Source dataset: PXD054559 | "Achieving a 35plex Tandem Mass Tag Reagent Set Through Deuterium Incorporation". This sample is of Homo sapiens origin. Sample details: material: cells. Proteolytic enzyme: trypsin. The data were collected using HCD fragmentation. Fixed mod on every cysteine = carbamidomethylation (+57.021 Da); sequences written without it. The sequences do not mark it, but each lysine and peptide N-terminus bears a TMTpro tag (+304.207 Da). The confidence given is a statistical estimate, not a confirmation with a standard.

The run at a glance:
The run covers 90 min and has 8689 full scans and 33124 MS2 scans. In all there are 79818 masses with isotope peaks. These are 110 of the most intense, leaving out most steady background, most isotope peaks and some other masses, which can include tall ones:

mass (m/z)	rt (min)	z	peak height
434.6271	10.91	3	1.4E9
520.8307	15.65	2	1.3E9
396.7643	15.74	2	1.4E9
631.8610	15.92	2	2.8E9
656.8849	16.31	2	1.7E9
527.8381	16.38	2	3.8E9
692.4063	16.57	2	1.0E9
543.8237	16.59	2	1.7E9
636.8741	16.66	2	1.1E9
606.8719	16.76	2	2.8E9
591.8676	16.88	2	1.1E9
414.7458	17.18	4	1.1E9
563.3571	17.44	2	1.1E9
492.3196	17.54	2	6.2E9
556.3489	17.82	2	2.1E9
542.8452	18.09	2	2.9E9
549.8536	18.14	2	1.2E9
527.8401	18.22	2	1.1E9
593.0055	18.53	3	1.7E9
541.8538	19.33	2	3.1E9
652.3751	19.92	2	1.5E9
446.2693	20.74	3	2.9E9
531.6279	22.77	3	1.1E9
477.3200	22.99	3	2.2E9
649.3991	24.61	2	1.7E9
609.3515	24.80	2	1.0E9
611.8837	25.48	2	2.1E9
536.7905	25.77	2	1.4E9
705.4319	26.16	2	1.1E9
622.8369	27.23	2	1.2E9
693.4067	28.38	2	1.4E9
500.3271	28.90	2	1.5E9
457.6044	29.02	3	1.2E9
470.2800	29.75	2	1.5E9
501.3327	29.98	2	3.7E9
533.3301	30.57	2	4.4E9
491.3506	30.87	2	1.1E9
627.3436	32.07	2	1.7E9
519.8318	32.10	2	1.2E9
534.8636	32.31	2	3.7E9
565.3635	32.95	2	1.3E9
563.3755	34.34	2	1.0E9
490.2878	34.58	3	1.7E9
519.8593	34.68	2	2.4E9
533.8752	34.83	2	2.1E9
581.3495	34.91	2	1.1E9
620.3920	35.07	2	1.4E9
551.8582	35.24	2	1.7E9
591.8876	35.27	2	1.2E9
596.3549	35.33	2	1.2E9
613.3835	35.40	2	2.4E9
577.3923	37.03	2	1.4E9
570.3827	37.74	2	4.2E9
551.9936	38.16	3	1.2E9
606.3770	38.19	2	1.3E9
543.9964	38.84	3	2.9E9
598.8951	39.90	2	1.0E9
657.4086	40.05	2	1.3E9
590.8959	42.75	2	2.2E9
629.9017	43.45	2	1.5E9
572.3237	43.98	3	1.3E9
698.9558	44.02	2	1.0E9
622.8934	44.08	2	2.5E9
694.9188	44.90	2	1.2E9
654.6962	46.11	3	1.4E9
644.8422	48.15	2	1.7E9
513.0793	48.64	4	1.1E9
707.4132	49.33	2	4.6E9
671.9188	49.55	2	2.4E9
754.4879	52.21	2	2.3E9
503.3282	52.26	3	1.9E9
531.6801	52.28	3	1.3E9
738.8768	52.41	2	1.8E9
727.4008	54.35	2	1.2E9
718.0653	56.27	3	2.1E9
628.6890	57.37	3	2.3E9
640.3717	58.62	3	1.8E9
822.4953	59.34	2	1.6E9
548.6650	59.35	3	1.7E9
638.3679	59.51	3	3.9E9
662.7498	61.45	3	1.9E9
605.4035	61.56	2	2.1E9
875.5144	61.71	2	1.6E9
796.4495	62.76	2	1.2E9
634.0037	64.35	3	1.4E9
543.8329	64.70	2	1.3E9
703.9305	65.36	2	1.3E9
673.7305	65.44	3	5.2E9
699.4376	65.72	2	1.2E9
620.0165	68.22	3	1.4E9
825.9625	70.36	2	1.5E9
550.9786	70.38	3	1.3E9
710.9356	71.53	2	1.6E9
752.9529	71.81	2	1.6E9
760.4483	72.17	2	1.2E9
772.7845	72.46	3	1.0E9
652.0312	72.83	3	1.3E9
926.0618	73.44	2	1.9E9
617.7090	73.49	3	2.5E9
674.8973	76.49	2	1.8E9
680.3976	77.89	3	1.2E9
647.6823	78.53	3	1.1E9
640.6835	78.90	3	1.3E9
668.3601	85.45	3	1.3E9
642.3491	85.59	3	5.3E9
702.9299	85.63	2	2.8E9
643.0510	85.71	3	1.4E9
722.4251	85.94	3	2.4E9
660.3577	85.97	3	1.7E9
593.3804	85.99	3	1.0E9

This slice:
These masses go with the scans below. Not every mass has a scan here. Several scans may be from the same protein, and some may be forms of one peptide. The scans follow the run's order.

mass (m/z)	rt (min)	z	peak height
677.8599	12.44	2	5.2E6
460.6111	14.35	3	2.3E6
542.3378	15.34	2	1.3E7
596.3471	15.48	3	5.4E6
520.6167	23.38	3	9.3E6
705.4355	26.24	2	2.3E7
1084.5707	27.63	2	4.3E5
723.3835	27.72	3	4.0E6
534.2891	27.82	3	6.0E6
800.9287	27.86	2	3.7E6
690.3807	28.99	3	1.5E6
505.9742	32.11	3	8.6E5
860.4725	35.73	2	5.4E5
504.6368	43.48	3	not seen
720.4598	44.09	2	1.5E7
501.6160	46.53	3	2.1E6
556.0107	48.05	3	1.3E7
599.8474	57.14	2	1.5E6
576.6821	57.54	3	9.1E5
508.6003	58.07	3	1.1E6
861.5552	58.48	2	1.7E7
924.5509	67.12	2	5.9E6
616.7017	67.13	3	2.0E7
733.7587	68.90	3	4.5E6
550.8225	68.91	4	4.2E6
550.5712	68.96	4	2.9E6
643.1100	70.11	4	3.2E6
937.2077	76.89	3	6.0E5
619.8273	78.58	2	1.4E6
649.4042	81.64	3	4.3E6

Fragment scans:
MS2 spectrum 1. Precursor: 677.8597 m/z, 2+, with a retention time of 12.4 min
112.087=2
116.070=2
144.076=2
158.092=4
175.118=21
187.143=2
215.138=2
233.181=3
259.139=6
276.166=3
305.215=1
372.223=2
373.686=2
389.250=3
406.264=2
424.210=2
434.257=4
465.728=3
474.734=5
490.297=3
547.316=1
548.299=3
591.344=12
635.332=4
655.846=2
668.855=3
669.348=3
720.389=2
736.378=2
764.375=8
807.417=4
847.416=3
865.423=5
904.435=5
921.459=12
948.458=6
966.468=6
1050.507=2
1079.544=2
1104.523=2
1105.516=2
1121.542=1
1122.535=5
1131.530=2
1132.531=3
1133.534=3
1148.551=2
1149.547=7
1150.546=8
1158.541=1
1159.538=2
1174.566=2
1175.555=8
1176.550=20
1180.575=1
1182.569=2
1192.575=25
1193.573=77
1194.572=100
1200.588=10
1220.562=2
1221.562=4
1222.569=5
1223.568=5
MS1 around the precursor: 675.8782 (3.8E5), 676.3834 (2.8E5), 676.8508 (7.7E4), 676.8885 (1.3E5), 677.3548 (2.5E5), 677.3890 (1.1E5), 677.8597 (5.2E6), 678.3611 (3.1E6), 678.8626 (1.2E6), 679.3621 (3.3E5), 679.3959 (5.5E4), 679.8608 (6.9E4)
Explained peaks: 175.118: y1, 276.166: y2, 389.250: y3, 490.297: y4, 591.344: y5, 720.389: y6, 807.417: y7, 921.459: y8, 434.257: b1, 548.299: b2, 635.332: b3, 764.375: b4, 865.423: b5, 966.468: b6, 1079.544: b7, 158.092: y1-17, 259.139: y2-17, 372.223: y3-17, 904.435: y8-17, 847.416: b5-18, 948.458: b6-18, 406.264: a1, 736.378: a4, 668.855: p-18^2, 669.348: p-17^2, 112.087: immonium R-17, 305.215: cleaved tag
Assignment: ENSETTLTR
Confidence: firm

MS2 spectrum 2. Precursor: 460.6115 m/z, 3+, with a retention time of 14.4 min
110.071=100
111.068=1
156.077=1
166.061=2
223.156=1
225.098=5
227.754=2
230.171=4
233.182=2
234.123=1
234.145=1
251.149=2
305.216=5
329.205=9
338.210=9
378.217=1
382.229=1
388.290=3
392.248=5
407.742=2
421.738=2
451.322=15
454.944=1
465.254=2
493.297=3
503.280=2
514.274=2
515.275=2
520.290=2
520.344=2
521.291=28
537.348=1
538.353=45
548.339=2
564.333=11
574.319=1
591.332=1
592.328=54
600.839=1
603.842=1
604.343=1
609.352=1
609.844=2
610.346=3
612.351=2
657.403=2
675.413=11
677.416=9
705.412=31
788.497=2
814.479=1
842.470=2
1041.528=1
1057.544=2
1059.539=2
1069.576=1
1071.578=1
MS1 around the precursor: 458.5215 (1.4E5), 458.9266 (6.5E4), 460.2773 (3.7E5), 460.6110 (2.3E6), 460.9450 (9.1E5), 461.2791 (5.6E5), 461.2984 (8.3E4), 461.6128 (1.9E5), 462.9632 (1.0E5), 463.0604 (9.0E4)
Explained peaks: 451.322: y1, 538.353: y2, 675.413: y3, 338.210: y3^2, 788.497: y4, 392.248: b1, 521.291: b2, 592.328: b3, 705.412: b4, 842.470: b5, 421.738: b5^2, 465.254: b6^2, 520.344: y2-18, 657.403: y3-18, 329.205: y3-18^2, 503.280: b2-18, 574.319: b3-18, 493.297: a2, 564.333: a3, 677.416: a4, 814.479: a5, 223.156: int LH-28, 225.098: int HS, 251.149: int LH, 110.071: immonium H, 305.216: cleaved tag
Assignment: SEALHSK
Confidence: firm

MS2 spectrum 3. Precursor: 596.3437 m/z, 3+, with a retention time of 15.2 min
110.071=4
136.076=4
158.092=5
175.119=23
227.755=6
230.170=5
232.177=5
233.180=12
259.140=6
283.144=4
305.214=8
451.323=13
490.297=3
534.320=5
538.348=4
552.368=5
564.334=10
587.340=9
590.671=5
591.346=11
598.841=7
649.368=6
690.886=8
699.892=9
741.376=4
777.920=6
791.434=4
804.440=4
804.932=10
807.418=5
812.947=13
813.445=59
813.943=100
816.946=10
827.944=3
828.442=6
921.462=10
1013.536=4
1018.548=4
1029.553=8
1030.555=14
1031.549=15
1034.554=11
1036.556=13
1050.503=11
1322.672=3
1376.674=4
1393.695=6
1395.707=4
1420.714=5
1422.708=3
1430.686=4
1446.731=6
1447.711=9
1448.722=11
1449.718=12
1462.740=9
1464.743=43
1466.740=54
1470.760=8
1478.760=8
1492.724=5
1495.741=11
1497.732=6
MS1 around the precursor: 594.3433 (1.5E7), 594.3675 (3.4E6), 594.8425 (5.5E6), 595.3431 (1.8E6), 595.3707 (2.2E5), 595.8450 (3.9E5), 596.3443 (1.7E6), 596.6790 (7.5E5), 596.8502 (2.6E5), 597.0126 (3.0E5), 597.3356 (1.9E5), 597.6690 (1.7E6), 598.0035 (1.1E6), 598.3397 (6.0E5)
Relative to scan 1, this peptide measures about 432.30 Da heavier. The peaks in common include scan 1's y1, y4, y5, y7 and y8.
Explained peaks: 175.119: y1, 490.297: y4, 591.346: y5, 807.418: y7, 921.462: y8, 1050.503: y9, 534.320: b4^2, 598.841: b5^2, 649.368: b6^2, 699.892: b7^2, 158.092: y1-17, 259.140: y2-17, 690.886: b7-18^2, 590.671: p-17^3, 305.214: cleaved tag
Assignment: KENSETTLTR
Confidence: firm

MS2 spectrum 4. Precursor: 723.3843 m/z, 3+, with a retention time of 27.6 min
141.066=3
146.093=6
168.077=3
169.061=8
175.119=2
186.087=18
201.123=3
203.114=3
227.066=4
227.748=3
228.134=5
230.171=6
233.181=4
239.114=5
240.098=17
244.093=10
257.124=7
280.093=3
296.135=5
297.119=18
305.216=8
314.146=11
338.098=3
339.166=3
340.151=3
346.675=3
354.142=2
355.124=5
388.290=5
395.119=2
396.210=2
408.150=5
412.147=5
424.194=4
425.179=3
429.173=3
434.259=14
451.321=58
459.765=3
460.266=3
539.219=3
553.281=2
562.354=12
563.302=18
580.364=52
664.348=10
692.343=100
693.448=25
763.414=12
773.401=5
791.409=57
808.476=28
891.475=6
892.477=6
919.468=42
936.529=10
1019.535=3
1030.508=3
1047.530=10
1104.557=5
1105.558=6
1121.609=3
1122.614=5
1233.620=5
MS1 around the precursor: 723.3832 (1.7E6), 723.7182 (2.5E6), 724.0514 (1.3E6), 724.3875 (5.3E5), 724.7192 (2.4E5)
Explained peaks: 451.321: y1, 580.364: y2, 693.448: y3, 808.476: y4, 936.529: y5, 1121.609: y7, 434.259: b1, 563.302: b2, 692.343: b3, 791.409: b4, 919.468: b5, 1047.530: b6, 1104.557: b7, 562.354: y2-18, 459.765: y5-18^2, 773.401: b4-18, 1030.508: b6-17, 664.348: a3, 763.414: a4, 891.475: a5, 1019.535: a6, 186.087: int QG, 228.134: int VQ, 244.093: int QD, 257.124: int QQ, 314.146: int QQG, 429.173: int GQQD, 305.216: cleaved tag, 460.266: y5-18^2 M+1, 892.477: a5 M+1, 1105.558: b7 M+1
Assignment: EEEVQQGQQDLEK
Confidence: firm

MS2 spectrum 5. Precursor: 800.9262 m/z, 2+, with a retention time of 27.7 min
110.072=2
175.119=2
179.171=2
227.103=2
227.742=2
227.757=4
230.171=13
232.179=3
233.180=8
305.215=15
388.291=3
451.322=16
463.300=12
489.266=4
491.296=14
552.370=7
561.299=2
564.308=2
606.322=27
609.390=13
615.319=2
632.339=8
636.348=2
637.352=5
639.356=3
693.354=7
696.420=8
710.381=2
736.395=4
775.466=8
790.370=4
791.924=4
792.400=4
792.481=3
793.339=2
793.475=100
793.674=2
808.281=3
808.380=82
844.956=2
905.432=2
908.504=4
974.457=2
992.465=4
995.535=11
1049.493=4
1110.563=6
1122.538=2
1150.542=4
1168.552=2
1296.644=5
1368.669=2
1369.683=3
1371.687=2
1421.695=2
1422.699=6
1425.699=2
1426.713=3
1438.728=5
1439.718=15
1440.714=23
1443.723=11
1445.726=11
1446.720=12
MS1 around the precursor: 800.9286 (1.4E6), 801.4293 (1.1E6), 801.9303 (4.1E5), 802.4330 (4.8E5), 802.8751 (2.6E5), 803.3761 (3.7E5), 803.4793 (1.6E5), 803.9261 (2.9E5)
Explained peaks: 451.322: y1, 552.370: y2, 609.390: y3, 696.420: y4, 793.475: y5, 908.504: y6, 995.535: y7, 1110.563: y8, 491.296: b1, 606.322: b2, 693.354: b3, 808.380: b4, 905.432: b5, 992.465: b6, 1049.493: b7, 1150.542: b8, 775.466: y5-18, 489.266: y7-18^2, 790.370: b4-18, 974.457: b6-18, 463.300: a1, 1122.538: a8, 791.924: p-18^2, 305.215: cleaved tag
Assignment: WDSDPSGTK
Confidence: firm

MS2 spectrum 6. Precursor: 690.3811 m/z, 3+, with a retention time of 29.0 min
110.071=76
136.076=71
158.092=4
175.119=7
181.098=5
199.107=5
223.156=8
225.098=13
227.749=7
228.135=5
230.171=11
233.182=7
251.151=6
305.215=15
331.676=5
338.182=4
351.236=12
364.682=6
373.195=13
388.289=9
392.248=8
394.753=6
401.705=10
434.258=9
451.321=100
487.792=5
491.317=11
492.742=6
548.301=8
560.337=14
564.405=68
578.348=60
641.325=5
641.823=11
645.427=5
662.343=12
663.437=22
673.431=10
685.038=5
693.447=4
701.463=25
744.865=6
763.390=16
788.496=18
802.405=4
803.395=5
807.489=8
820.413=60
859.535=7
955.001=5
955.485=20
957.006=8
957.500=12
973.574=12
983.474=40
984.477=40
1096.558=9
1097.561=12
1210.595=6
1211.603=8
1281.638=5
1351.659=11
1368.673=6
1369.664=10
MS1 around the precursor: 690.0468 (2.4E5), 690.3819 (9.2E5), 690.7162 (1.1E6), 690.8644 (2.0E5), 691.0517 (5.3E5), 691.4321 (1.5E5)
Explained peaks: 451.321: y1, 564.405: y2, 701.463: y3, 351.236: y3^2, 788.496: y4, 394.753: y4^2, 859.535: y5, 973.574: y6, 434.258: b1, 548.301: b2, 662.343: b3, 763.390: b4, 820.413: b5, 983.474: b6, 1096.558: b7, 1210.595: b8, 1281.638: b9, 1368.673: b10, 802.405: b5-18, 803.395: b5-17, 1351.659: b10-17, 744.865: b11-17^2, 955.485: a6, 223.156: int HI-28, 225.098: int SH, 228.135: int IN, 251.151: int HI, 338.182: int SHI, 110.071: immonium H, 136.076: immonium Y, 305.215: cleaved tag, 984.477: b6 M+1, 1097.561: b7 M+1, 1211.603: b8 M+1
Assignment: ENNTGYINASHIK
Confidence: firm

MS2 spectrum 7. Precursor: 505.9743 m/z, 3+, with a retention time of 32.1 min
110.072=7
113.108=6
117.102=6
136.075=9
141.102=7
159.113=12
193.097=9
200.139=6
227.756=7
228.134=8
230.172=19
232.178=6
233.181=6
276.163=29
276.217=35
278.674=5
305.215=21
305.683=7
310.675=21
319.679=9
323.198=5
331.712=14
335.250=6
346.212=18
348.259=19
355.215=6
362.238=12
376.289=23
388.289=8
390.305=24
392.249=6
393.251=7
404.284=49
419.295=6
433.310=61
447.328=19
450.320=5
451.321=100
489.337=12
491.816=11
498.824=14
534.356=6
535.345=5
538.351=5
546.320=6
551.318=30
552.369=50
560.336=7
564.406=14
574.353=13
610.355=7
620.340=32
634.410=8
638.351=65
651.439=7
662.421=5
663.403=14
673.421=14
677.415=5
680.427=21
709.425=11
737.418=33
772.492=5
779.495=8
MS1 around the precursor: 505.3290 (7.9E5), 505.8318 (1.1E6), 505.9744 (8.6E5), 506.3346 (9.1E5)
Explained peaks: 451.321: y1, 552.369: y2, 680.427: y3, 779.495: y4, 404.284: b1, 551.318: b2, 638.351: b3, 737.418: b4, 433.310: y1-18, 534.356: y2-18, 535.345: y2-17, 662.421: y3-18, 663.403: y3-17, 331.712: y3-18^2, 574.353: b3-64, 620.340: b3-18, 673.421: b4-64, 772.492: b5-64, 376.289: a1, 610.355: a3, 709.425: a4, 200.139: int VQ-28, 228.134: int VQ, 305.215: cleaved tag
Assignment: VM[+15.9949]SVVQTK
Confidence: firm

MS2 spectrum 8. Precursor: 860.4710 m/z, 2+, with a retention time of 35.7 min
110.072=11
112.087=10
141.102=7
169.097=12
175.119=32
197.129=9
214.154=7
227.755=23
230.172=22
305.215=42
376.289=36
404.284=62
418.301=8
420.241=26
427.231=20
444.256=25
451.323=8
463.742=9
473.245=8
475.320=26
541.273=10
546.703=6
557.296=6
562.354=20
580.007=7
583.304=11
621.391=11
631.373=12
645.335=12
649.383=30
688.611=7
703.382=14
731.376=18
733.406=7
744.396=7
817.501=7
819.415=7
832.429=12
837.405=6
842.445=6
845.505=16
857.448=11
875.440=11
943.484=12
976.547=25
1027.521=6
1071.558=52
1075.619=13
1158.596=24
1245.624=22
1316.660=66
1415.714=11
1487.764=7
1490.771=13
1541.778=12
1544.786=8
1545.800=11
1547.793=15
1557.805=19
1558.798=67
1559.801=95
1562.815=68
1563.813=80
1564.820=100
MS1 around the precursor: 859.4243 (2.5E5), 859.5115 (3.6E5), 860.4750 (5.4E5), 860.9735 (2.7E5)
Explained peaks: 175.119: y1, 444.256: y4, 645.335: y6, 744.396: y7, 875.440: y8, 1071.558: y10, 1158.596: y11, 1245.624: y12, 1316.660: y13, 404.284: b1, 475.320: b2, 562.354: b3, 649.383: b4, 845.505: b6, 976.547: b7, 1075.619: b8, 427.231: y4-17, 541.273: y5-17, 631.373: b4-18, 376.289: a1, 621.391: a4, 112.087: immonium R-17, 305.215: cleaved tag
Assignment: VASSPVMVSNPATR
Confidence: firm

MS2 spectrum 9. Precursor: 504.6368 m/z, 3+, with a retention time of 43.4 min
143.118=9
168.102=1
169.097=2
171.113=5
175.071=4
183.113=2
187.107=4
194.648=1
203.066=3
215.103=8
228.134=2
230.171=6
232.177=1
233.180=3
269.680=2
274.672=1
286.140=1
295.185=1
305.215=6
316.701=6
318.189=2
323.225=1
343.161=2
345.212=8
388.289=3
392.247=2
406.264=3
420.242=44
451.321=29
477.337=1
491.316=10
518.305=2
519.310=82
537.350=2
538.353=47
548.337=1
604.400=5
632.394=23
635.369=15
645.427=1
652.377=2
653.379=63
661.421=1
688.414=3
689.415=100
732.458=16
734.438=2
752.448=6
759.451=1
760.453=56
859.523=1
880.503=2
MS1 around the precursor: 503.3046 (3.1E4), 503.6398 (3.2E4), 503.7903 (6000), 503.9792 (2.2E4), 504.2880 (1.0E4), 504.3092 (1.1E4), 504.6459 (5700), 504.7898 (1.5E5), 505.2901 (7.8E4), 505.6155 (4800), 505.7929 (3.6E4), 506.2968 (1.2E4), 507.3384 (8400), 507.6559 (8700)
Explained peaks: 451.321: y1, 538.353: y2, 269.680: y2^2, 653.379: y3, 752.448: y4, 880.503: y6, 420.242: b1, 519.310: b2, 632.394: b3, 689.415: b4, 760.453: b5, 859.523: b6, 635.369: y3-18, 318.189: y3-18^2, 734.438: y4-18, 392.247: a1, 491.316: a2, 604.400: a3, 661.421: a4, 732.458: a5, 143.118: int IG-28, 171.113: int IG, 175.071: int DS-28, 187.107: int VD-28, 203.066: int DS, 215.103: int VD, 228.134: int GAV, 286.140: int AVD, 343.161: int GAVD, 305.215: cleaved tag
Assignment: DVIGAVDSK
Confidence: firm

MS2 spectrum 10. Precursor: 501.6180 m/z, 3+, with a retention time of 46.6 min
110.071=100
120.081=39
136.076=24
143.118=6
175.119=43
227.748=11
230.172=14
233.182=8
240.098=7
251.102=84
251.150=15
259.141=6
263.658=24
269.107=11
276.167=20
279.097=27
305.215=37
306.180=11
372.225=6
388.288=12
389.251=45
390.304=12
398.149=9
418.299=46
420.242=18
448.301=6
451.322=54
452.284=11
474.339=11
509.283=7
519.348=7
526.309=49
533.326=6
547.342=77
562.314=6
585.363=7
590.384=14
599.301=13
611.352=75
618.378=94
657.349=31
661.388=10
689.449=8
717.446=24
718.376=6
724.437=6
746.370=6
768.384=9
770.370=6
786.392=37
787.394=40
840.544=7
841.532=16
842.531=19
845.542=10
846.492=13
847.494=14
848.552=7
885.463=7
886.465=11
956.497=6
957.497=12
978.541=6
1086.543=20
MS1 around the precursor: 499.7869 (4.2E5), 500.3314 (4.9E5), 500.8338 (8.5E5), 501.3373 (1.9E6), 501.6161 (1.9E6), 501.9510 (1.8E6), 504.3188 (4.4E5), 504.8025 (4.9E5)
Explained peaks: 175.119: y1, 276.167: y2, 389.251: y3, 526.309: y4, 263.658: y4^2, 657.349: y5, 786.392: y6, 885.463: y7, 956.497: y8, 418.299: b1, 547.342: b2, 618.378: b3, 717.446: b4, 846.492: b5, 259.141: y2-17, 372.225: y3-17, 509.283: y4-17, 768.384: y6-18, 390.304: a1, 519.348: a2, 590.384: a3, 689.449: a4, 251.150: int HL, 269.107: int MH, 398.149: int EMH, 110.071: immonium H, 305.215: cleaved tag, 847.494: b5 M+1
Assignment: IEAVEMHLTR
Confidence: firm

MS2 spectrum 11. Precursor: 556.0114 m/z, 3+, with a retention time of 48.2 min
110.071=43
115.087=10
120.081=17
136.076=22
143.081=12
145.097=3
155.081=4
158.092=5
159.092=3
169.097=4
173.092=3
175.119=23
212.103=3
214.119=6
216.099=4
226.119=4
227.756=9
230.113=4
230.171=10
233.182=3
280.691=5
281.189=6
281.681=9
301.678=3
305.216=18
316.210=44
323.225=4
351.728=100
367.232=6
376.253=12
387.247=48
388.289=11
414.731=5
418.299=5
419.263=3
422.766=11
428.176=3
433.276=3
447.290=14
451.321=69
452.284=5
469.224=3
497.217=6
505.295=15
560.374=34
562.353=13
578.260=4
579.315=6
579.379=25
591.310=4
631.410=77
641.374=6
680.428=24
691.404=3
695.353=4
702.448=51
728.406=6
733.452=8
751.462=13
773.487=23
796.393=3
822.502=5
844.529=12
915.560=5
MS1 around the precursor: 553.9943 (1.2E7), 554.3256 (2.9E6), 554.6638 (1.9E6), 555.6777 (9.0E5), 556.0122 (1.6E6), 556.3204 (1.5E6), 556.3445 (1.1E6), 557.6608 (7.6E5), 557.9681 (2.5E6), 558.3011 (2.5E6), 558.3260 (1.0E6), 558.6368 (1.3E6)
Explained peaks: 451.321: y1, 579.379: y2, 680.428: y3, 751.462: y4, 822.502: y5, 376.253: b1, 447.290: b2, 560.374: b3, 631.410: b4, 702.448: b5, 773.487: b6, 844.529: b7, 915.560: b8, 562.353: y2-17, 281.681: y2-17^2, 733.452: y4-18, 367.232: y4-18^2, 115.087: int AA-28, 143.081: int AA, 145.097: int AT-28, 155.081: int AT-18, 173.092: int AT, 212.103: int TQ-18, 214.119: int AAA, 230.113: int TQ, 305.216: cleaved tag
Assignment: AALAAAAAATQK
Confidence: firm

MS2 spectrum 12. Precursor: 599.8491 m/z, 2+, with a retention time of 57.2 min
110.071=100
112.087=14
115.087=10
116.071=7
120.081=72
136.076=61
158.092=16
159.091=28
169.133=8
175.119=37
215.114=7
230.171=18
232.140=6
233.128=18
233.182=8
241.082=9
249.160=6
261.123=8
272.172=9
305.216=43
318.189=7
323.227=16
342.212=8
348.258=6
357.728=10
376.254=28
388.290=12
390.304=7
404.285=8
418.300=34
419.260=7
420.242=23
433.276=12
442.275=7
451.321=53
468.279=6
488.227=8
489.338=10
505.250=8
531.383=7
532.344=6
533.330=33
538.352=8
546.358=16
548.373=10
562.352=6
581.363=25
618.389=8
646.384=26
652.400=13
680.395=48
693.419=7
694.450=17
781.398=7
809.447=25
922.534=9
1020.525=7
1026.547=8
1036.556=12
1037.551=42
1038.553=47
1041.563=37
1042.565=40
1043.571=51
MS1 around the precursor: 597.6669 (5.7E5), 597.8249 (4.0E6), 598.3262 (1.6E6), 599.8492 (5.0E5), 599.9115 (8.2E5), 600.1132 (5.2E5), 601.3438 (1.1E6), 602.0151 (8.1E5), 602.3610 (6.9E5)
Explained peaks: 175.119: y1, 232.140: y2, 505.250: y4, 781.398: y6, 418.300: b1, 581.363: b2, 694.450: b3, 158.092: y1-17, 215.114: y2-17, 488.227: y4-17, 390.304: a1, 112.087: immonium R-17, 136.076: immonium Y, 159.091: immonium W, 305.216: cleaved tag
Assignment: LYIWSGR
Confidence: good

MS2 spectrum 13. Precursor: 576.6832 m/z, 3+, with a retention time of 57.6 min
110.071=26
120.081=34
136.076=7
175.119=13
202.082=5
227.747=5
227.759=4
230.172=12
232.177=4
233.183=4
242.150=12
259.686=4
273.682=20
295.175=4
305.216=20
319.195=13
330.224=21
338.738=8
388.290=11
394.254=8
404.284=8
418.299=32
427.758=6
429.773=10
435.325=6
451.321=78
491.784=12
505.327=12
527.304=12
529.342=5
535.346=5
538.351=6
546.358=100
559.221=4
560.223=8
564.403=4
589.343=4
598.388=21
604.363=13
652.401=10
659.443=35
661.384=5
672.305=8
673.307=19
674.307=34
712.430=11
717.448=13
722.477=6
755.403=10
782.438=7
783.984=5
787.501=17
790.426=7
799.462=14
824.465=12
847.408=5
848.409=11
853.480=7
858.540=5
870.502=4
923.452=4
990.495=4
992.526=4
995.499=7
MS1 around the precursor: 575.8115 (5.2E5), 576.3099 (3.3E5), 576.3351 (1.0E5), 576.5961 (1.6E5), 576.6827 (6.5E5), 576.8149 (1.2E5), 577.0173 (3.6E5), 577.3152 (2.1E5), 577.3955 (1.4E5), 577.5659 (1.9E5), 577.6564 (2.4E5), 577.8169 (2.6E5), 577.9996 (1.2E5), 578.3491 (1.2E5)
Explained peaks: 451.321: y1, 598.388: y2, 712.430: y3, 799.462: y4, 870.502: y5, 418.299: b1, 546.358: b2, 659.443: b3, 787.501: b4, 858.540: b5, 782.438: y4-17, 853.480: y5-17, 202.082: int SN, 242.150: int QL, 120.081: immonium F, 305.216: cleaved tag
Assignment: LQLQAASNFK
Confidence: firm

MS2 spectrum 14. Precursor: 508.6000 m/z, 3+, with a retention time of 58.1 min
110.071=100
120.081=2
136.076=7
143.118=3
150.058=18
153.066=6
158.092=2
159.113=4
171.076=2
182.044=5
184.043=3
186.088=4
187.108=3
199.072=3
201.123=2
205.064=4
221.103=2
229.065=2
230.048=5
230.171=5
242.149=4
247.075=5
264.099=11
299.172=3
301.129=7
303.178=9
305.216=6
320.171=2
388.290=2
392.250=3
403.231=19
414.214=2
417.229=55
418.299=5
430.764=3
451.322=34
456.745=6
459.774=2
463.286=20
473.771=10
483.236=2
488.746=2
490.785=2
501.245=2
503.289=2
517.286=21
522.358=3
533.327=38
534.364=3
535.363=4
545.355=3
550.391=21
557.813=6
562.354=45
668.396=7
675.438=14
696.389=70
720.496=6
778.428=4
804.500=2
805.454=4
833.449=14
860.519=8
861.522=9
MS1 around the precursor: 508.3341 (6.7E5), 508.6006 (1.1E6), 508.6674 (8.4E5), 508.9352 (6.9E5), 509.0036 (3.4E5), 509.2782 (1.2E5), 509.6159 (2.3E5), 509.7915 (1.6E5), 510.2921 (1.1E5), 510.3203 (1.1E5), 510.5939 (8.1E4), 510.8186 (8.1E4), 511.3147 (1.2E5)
Explained peaks: 150.058: y1, 264.099: y2, 418.299: b1, 533.327: b2, 696.389: b3, 833.449: b4, 417.229: b4^2, 473.771: b5^2, 517.286: b6^2, 247.075: y2-17, 557.813: b7-18^2, 668.396: a3, 805.454: a4, 159.113: int SV-28, 187.108: int SV, 201.123: int IS, 301.129: int YH, 414.214: int YHI, 501.245: int YHIS, 110.071: immonium H, 136.076: immonium Y, 305.216: cleaved tag
Assignment: LDYHISVQNM
Confidence: firm

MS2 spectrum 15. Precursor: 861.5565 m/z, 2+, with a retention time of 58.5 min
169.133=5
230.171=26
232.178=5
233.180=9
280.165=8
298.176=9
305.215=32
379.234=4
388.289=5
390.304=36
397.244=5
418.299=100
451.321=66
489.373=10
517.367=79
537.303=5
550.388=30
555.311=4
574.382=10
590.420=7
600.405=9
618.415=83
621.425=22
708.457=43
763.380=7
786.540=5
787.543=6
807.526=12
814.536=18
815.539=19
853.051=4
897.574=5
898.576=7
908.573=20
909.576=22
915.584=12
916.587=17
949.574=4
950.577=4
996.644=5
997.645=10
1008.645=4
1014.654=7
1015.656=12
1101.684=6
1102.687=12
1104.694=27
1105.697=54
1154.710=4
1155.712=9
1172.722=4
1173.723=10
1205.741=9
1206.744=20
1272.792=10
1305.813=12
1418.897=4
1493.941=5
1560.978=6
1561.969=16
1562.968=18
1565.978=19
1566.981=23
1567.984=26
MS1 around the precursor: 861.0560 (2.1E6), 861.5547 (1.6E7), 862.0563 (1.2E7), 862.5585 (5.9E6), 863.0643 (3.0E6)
Explained peaks: 451.321: y1, 550.388: y2, 621.425: y3, 708.457: y4, 807.526: y5, 908.573: y6, 1104.694: y8, 1205.741: y9, 418.299: b1, 517.367: b2, 618.415: b3, 814.536: b5, 915.584: b6, 1014.654: b7, 1101.684: b8, 1172.722: b9, 600.405: b3-18, 897.574: b6-18, 996.644: b7-18, 1154.710: b9-18, 390.304: a1, 489.373: a2, 590.420: a3, 786.540: a5, 280.165: int VTP-18, 298.176: int VTP, 397.244: int VTPV, 555.311: int PVTVSA, 305.215: cleaved tag, 815.539: b5 M+1, 909.576: y6 M+1
Assignment: LVTPVTVSAVK
Confidence: firm

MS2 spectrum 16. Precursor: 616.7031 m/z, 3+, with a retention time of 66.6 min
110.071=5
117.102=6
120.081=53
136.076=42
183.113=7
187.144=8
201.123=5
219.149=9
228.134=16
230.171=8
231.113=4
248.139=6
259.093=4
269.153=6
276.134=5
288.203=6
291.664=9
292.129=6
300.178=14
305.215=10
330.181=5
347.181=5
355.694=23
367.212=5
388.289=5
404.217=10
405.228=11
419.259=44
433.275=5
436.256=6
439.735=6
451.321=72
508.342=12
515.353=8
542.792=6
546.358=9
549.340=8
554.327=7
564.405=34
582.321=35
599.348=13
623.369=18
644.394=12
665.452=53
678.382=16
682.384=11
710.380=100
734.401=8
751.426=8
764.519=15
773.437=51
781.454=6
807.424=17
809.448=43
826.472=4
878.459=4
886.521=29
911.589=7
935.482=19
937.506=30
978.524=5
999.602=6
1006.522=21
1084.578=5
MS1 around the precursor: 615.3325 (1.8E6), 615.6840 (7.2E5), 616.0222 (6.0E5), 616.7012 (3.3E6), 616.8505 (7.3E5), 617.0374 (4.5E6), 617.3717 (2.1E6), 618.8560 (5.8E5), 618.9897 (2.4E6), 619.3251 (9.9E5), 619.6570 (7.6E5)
Explained peaks: 451.321: y1, 564.405: y2, 665.452: y3, 764.519: y4, 911.589: y5, 419.259: b1, 582.321: b2, 710.380: b3, 809.448: b4, 937.506: b5, 1084.578: b6, 554.327: a2, 682.384: a3, 781.454: a4, 183.113: int VT-18, 201.123: int VT, 228.134: int QV, 248.139: int QF-28, 276.134: int QF, 292.129: int YQ, 120.081: immonium F, 136.076: immonium Y, 305.215: cleaved tag
Assignment: NYQVQFVTLK
Confidence: firm

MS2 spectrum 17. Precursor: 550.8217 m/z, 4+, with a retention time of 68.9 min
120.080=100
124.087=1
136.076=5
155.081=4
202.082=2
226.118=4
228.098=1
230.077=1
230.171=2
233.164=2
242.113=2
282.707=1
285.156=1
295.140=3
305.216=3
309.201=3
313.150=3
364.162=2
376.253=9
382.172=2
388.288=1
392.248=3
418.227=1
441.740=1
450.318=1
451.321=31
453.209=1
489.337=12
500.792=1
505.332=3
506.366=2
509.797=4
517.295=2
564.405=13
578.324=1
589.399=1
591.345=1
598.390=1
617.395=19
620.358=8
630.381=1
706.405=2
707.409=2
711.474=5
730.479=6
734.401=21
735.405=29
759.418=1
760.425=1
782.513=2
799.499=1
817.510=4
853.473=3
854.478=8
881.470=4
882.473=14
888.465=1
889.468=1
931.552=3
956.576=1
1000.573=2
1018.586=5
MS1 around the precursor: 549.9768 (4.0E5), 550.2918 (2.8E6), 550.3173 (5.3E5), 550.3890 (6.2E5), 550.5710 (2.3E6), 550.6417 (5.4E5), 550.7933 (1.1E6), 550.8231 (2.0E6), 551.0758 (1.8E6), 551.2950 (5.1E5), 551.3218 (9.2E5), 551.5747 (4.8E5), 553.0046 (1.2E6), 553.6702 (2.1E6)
Explained peaks: 451.321: y1, 564.405: y2, 282.707: y2^2, 711.474: y3, 782.513: y4, 956.576: y6, 591.345: y9^2, 735.405: y12^2, 376.253: b1, 489.337: b2, 617.395: b3, 730.479: b4, 817.510: b5, 931.552: b6, 1018.586: b7, 799.499: b5-18, 1000.573: b7-18, 589.399: a3, 155.081: int PG, 202.082: int SN, 226.118: int PGA, 242.113: int SPG, 313.150: int SPGA, 120.080: immonium F, 305.216: cleaved tag
Assignment: ALQLSNSPGASSAFLK as its M+1 isotope
Confidence: firm

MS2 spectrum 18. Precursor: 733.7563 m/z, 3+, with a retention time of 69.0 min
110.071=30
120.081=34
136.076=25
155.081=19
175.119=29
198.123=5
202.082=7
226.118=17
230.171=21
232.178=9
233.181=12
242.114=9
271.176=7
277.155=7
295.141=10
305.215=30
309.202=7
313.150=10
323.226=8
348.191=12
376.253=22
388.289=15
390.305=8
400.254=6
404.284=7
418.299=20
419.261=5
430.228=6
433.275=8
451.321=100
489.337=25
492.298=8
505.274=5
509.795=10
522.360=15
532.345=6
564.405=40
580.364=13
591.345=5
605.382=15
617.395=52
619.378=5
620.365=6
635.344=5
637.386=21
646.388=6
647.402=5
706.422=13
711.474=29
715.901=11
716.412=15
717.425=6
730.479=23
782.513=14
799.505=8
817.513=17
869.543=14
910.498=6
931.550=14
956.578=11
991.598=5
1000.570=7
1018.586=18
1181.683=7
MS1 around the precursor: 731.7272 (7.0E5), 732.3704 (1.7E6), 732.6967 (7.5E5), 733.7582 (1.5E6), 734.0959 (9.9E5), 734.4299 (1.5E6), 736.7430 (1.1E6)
Explained peaks: 451.321: y1, 564.405: y2, 711.474: y3, 782.513: y4, 869.543: y5, 956.578: y6, 1181.683: y9, 591.345: y9^2, 376.253: b1, 489.337: b2, 617.395: b3, 730.479: b4, 817.513: b5, 931.550: b6, 1018.586: b7, 799.505: b5-18, 1000.570: b7-18, 155.081: int PG, 202.082: int SN, 226.118: int PGA, 242.114: int SPG, 313.150: int SPGA, 120.081: immonium F, 305.215: cleaved tag
Assignment: ALQLSNSPGASSAFLK
Confidence: good

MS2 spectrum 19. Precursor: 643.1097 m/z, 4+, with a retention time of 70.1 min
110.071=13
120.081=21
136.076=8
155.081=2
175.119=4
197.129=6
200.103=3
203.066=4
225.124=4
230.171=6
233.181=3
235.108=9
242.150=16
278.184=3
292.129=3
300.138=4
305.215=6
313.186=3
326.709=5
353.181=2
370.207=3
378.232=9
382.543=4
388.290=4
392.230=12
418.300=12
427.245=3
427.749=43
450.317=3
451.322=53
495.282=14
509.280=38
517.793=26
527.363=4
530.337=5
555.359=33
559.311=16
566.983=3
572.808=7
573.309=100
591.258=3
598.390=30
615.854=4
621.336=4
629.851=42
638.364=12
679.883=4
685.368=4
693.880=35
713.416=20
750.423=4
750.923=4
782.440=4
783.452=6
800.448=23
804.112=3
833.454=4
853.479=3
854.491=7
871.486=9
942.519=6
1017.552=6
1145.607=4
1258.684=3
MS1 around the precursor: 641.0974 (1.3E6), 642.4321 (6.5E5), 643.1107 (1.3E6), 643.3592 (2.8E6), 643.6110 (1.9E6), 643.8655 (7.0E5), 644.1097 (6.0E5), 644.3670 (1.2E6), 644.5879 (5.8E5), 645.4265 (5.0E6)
Compared with scan 13, this peptide measures about 841.38 Da heavier. Recurring here: scan 13's b1, y1 and y2.
Explained peaks: 451.322: y1, 598.390: y2, 713.416: y3, 800.448: y4, 871.486: y5, 942.519: y6, 418.300: b1, 555.359: b2, 278.184: b2^2, 326.709: b3^2, 783.452: b4, 392.230: b4^2, 854.491: b5, 427.749: b5^2, 1017.552: b6, 509.280: b6^2, 1145.607: b7, 573.309: b7^2, 1258.684: b8, 629.851: b8^2, 693.880: b9^2, 750.423: b10^2, 782.440: y4-18, 853.479: y5-18, 427.245: y5-18^2, 621.336: b8-17^2, 685.368: b9-17^2, 527.363: a2, 200.103: int QA, 203.066: int SN[+0.9840], 235.108: int AY, 242.150: int QL, 292.129: int YQ, 300.138: int PMA, 313.186: int LQA, 370.207: int QLQ, 591.258: int PMAYQ, 110.071: immonium H, 120.081: immonium F, 136.076: immonium Y, 305.215: cleaved tag, 750.923: b10^2 M+1
Assignment: IHPMAYQLQLQAASN[+0.9840]FK
Confidence: firm

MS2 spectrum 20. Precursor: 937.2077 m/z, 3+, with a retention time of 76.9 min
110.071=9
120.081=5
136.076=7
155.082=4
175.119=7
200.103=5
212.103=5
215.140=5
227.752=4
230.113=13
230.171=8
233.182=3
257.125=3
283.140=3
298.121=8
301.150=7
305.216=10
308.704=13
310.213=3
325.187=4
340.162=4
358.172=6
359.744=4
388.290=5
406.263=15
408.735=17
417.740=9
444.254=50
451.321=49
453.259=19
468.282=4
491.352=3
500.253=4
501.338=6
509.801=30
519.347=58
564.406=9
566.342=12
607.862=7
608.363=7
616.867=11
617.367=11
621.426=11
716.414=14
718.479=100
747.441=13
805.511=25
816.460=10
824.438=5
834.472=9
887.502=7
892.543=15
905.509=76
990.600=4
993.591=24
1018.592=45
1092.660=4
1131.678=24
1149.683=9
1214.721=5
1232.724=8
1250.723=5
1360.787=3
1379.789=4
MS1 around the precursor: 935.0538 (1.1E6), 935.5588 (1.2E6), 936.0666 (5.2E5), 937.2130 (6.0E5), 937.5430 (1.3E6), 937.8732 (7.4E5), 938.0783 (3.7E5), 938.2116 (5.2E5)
Explained peaks: 451.321: y1, 564.406: y2, 621.426: y3, 718.479: y4, 359.744: y4^2, 805.511: y5, 892.543: y6, 993.591: y7, 1092.660: y8, 1149.683: y9, 1250.723: y10, 406.263: b1, 519.347: b2, 747.441: b4, 834.472: b5, 905.509: b6, 1018.592: b7, 1131.678: b8, 1232.724: b9, 1360.787: b10, 566.342: y9-18^2, 616.867: y10-18^2, 716.414: y13-18^2, 501.338: b2-18, 816.460: b5-18, 887.502: b6-18, 1214.721: b9-18, 491.352: a2, 990.600: a7, 155.082: int PG, 200.103: int QA, 212.103: int TQ-18, 215.140: int IT, 230.113: int TQ, 257.125: int QAG, 283.140: int TQA-18, 301.150: int TQA, 358.172: int TQAG, 500.253: int PMSAI, 305.216: cleaved tag, 617.367: y10-18^2 M+1
Assignment: TIPMSAIITQAGATGVTSSPGIK
Confidence: firm

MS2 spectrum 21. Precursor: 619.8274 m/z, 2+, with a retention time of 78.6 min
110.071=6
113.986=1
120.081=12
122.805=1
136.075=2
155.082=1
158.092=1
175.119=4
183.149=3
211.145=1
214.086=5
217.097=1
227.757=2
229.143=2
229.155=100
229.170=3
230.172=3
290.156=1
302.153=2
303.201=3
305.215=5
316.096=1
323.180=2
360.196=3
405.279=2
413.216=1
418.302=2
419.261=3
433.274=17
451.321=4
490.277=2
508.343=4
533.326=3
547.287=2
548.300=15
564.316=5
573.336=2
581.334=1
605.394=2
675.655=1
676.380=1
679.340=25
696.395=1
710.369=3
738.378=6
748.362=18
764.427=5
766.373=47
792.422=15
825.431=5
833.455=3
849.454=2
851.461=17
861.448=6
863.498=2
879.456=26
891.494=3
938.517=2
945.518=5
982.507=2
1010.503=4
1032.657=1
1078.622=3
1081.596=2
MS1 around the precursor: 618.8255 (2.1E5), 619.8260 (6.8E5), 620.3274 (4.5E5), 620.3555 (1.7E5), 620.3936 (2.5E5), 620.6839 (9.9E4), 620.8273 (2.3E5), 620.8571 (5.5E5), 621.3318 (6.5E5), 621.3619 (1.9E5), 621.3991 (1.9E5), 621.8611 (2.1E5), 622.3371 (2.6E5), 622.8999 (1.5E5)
Explained peaks: 229.155: y2, 360.196: y3, 433.274: b1, 564.316: b2, 679.340: b3, 766.373: b4, 879.456: b5, 1010.503: b6, 211.145: y2-18, 547.287: b2-17, 748.362: b4-18, 861.448: b5-18, 405.279: a1, 738.378: a4, 851.461: a5, 982.507: a6, 305.215: cleaved tag
Assignment: QMDSLMPL
Confidence: firm

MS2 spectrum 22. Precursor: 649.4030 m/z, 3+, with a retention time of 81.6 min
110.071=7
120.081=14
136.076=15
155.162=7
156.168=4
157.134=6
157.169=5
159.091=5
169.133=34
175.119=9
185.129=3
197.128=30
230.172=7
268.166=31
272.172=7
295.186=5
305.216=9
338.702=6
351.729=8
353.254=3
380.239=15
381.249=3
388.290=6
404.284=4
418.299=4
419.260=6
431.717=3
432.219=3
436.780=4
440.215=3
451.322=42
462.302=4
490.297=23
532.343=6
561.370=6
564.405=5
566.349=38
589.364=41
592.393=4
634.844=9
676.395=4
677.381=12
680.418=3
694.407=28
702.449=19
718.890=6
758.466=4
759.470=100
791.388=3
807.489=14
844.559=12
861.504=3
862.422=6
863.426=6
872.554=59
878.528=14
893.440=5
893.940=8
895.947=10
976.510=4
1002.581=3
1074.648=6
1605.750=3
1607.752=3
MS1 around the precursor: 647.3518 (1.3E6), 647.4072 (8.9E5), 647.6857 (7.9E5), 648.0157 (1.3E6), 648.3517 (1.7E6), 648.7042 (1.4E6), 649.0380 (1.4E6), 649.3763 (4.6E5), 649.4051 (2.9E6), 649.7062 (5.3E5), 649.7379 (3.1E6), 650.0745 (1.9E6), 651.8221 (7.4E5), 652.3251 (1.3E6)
Explained peaks: 451.322: y1, 566.349: y2, 694.407: y3, 807.489: y4, 878.528: y5, 1074.648: y7, 419.260: b1, 490.297: b2, 589.364: b3, 702.449: b4, 759.470: b5, 872.554: b6, 676.395: y3-18, 677.381: y3-17, 338.702: y3-18^2, 861.504: y5-17, 462.302: a2, 561.370: a3, 844.559: a6, 157.134: int AL-28, 169.133: int PV-28, 185.129: int AL, 197.128: int PV, 268.166: int GLP, 381.249: int LGLP, 305.216: cleaved tag
Assignment: NAVLGLPVALQDK
Confidence: firm

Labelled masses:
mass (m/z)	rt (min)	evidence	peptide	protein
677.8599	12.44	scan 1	ENSETTLTR	LAD1
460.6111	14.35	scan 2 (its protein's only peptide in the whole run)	SEALHSK	TTF1 (rests on one peptide)
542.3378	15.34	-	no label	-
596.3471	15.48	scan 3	KENSETTLTR	LAD1
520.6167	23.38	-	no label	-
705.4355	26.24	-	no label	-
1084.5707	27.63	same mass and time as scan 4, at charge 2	EEEVQQGQQDLEK	AKAP13
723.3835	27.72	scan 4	EEEVQQGQQDLEK	AKAP13
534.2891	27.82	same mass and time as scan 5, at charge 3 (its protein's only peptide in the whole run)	WDSDPSGTK	APP (rests on one peptide)
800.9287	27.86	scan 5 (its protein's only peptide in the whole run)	WDSDPSGTK	APP (rests on one peptide)
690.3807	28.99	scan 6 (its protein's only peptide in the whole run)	ENNTGYINASHIK	PTPN14 (or a close relative) (rests on one peptide)
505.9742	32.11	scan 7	VM[+15.9949]SVVQTK	HCFC1
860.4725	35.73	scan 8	VASSPVMVSNPATR	HCFC1
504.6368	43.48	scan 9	DVIGAVDSK	AKAP13
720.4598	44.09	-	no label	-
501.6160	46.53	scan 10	IEAVEMHLTR	GTF3C4
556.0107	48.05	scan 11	AALAAAAAATQK	HCFC1
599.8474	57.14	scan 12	LYIWSGR	HCFC1
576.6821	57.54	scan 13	LQLQAASNFK	CSNK2B
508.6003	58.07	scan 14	LDYHISVQNM	ATP5PB
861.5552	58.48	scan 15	LVTPVTVSAVK	HCFC1
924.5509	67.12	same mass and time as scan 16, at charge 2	NYQVQFVTLK	GTF3C4
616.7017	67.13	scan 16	NYQVQFVTLK	GTF3C4
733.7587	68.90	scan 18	ALQLSNSPGASSAFLK	AKAP13
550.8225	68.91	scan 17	ALQLSNSPGASSAFLK as its M+1 isotope	AKAP13
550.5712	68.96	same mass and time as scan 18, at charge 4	ALQLSNSPGASSAFLK	AKAP13
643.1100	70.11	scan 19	IHPMAYQLQLQAASN[+0.9840]FK	CSNK2B
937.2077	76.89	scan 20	TIPMSAIITQAGATGVTSSPGIK	HCFC1
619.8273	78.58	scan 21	QMDSLMPL	AKAP13
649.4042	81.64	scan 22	NAVLGLPVALQDK	AKAP13

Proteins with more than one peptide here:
- Scans 1 and 3: 2 peptides of Ladinin-1 (LAD1, O00515). These scans cover residues 382-391 of its 517 residues.
- Scans 4, 9, 17, 18, 21 and 22: 5 peptides of A-kinase anchor protein 13 (AKAP13, Q12802). These scans cover residues 293-300, 977-992, 1127-1139, 2183-2191 and 2623-2635 of its 2813 residues.
- Scans 7, 8, 11, 12, 15 and 20: 6 peptides of Host cell factor 1 (HCFC1, P51610). These scans cover residues 334-340, 547-558, 595-608, 683-690, 771-793 and 856-866 of its 2035 residues.
- Scans 10 and 16: 2 peptides of General transcription factor 3C polypeptide 4 (GTF3C4, Q9UKN8). These scans cover residues 507-516 and 676-685 of its 822 residues.
- Scans 13 and 19: 2 peptides of Casein kinase II subunit beta (CSNK2B, P67870). These scans cover residues 192-208 of its 215 residues.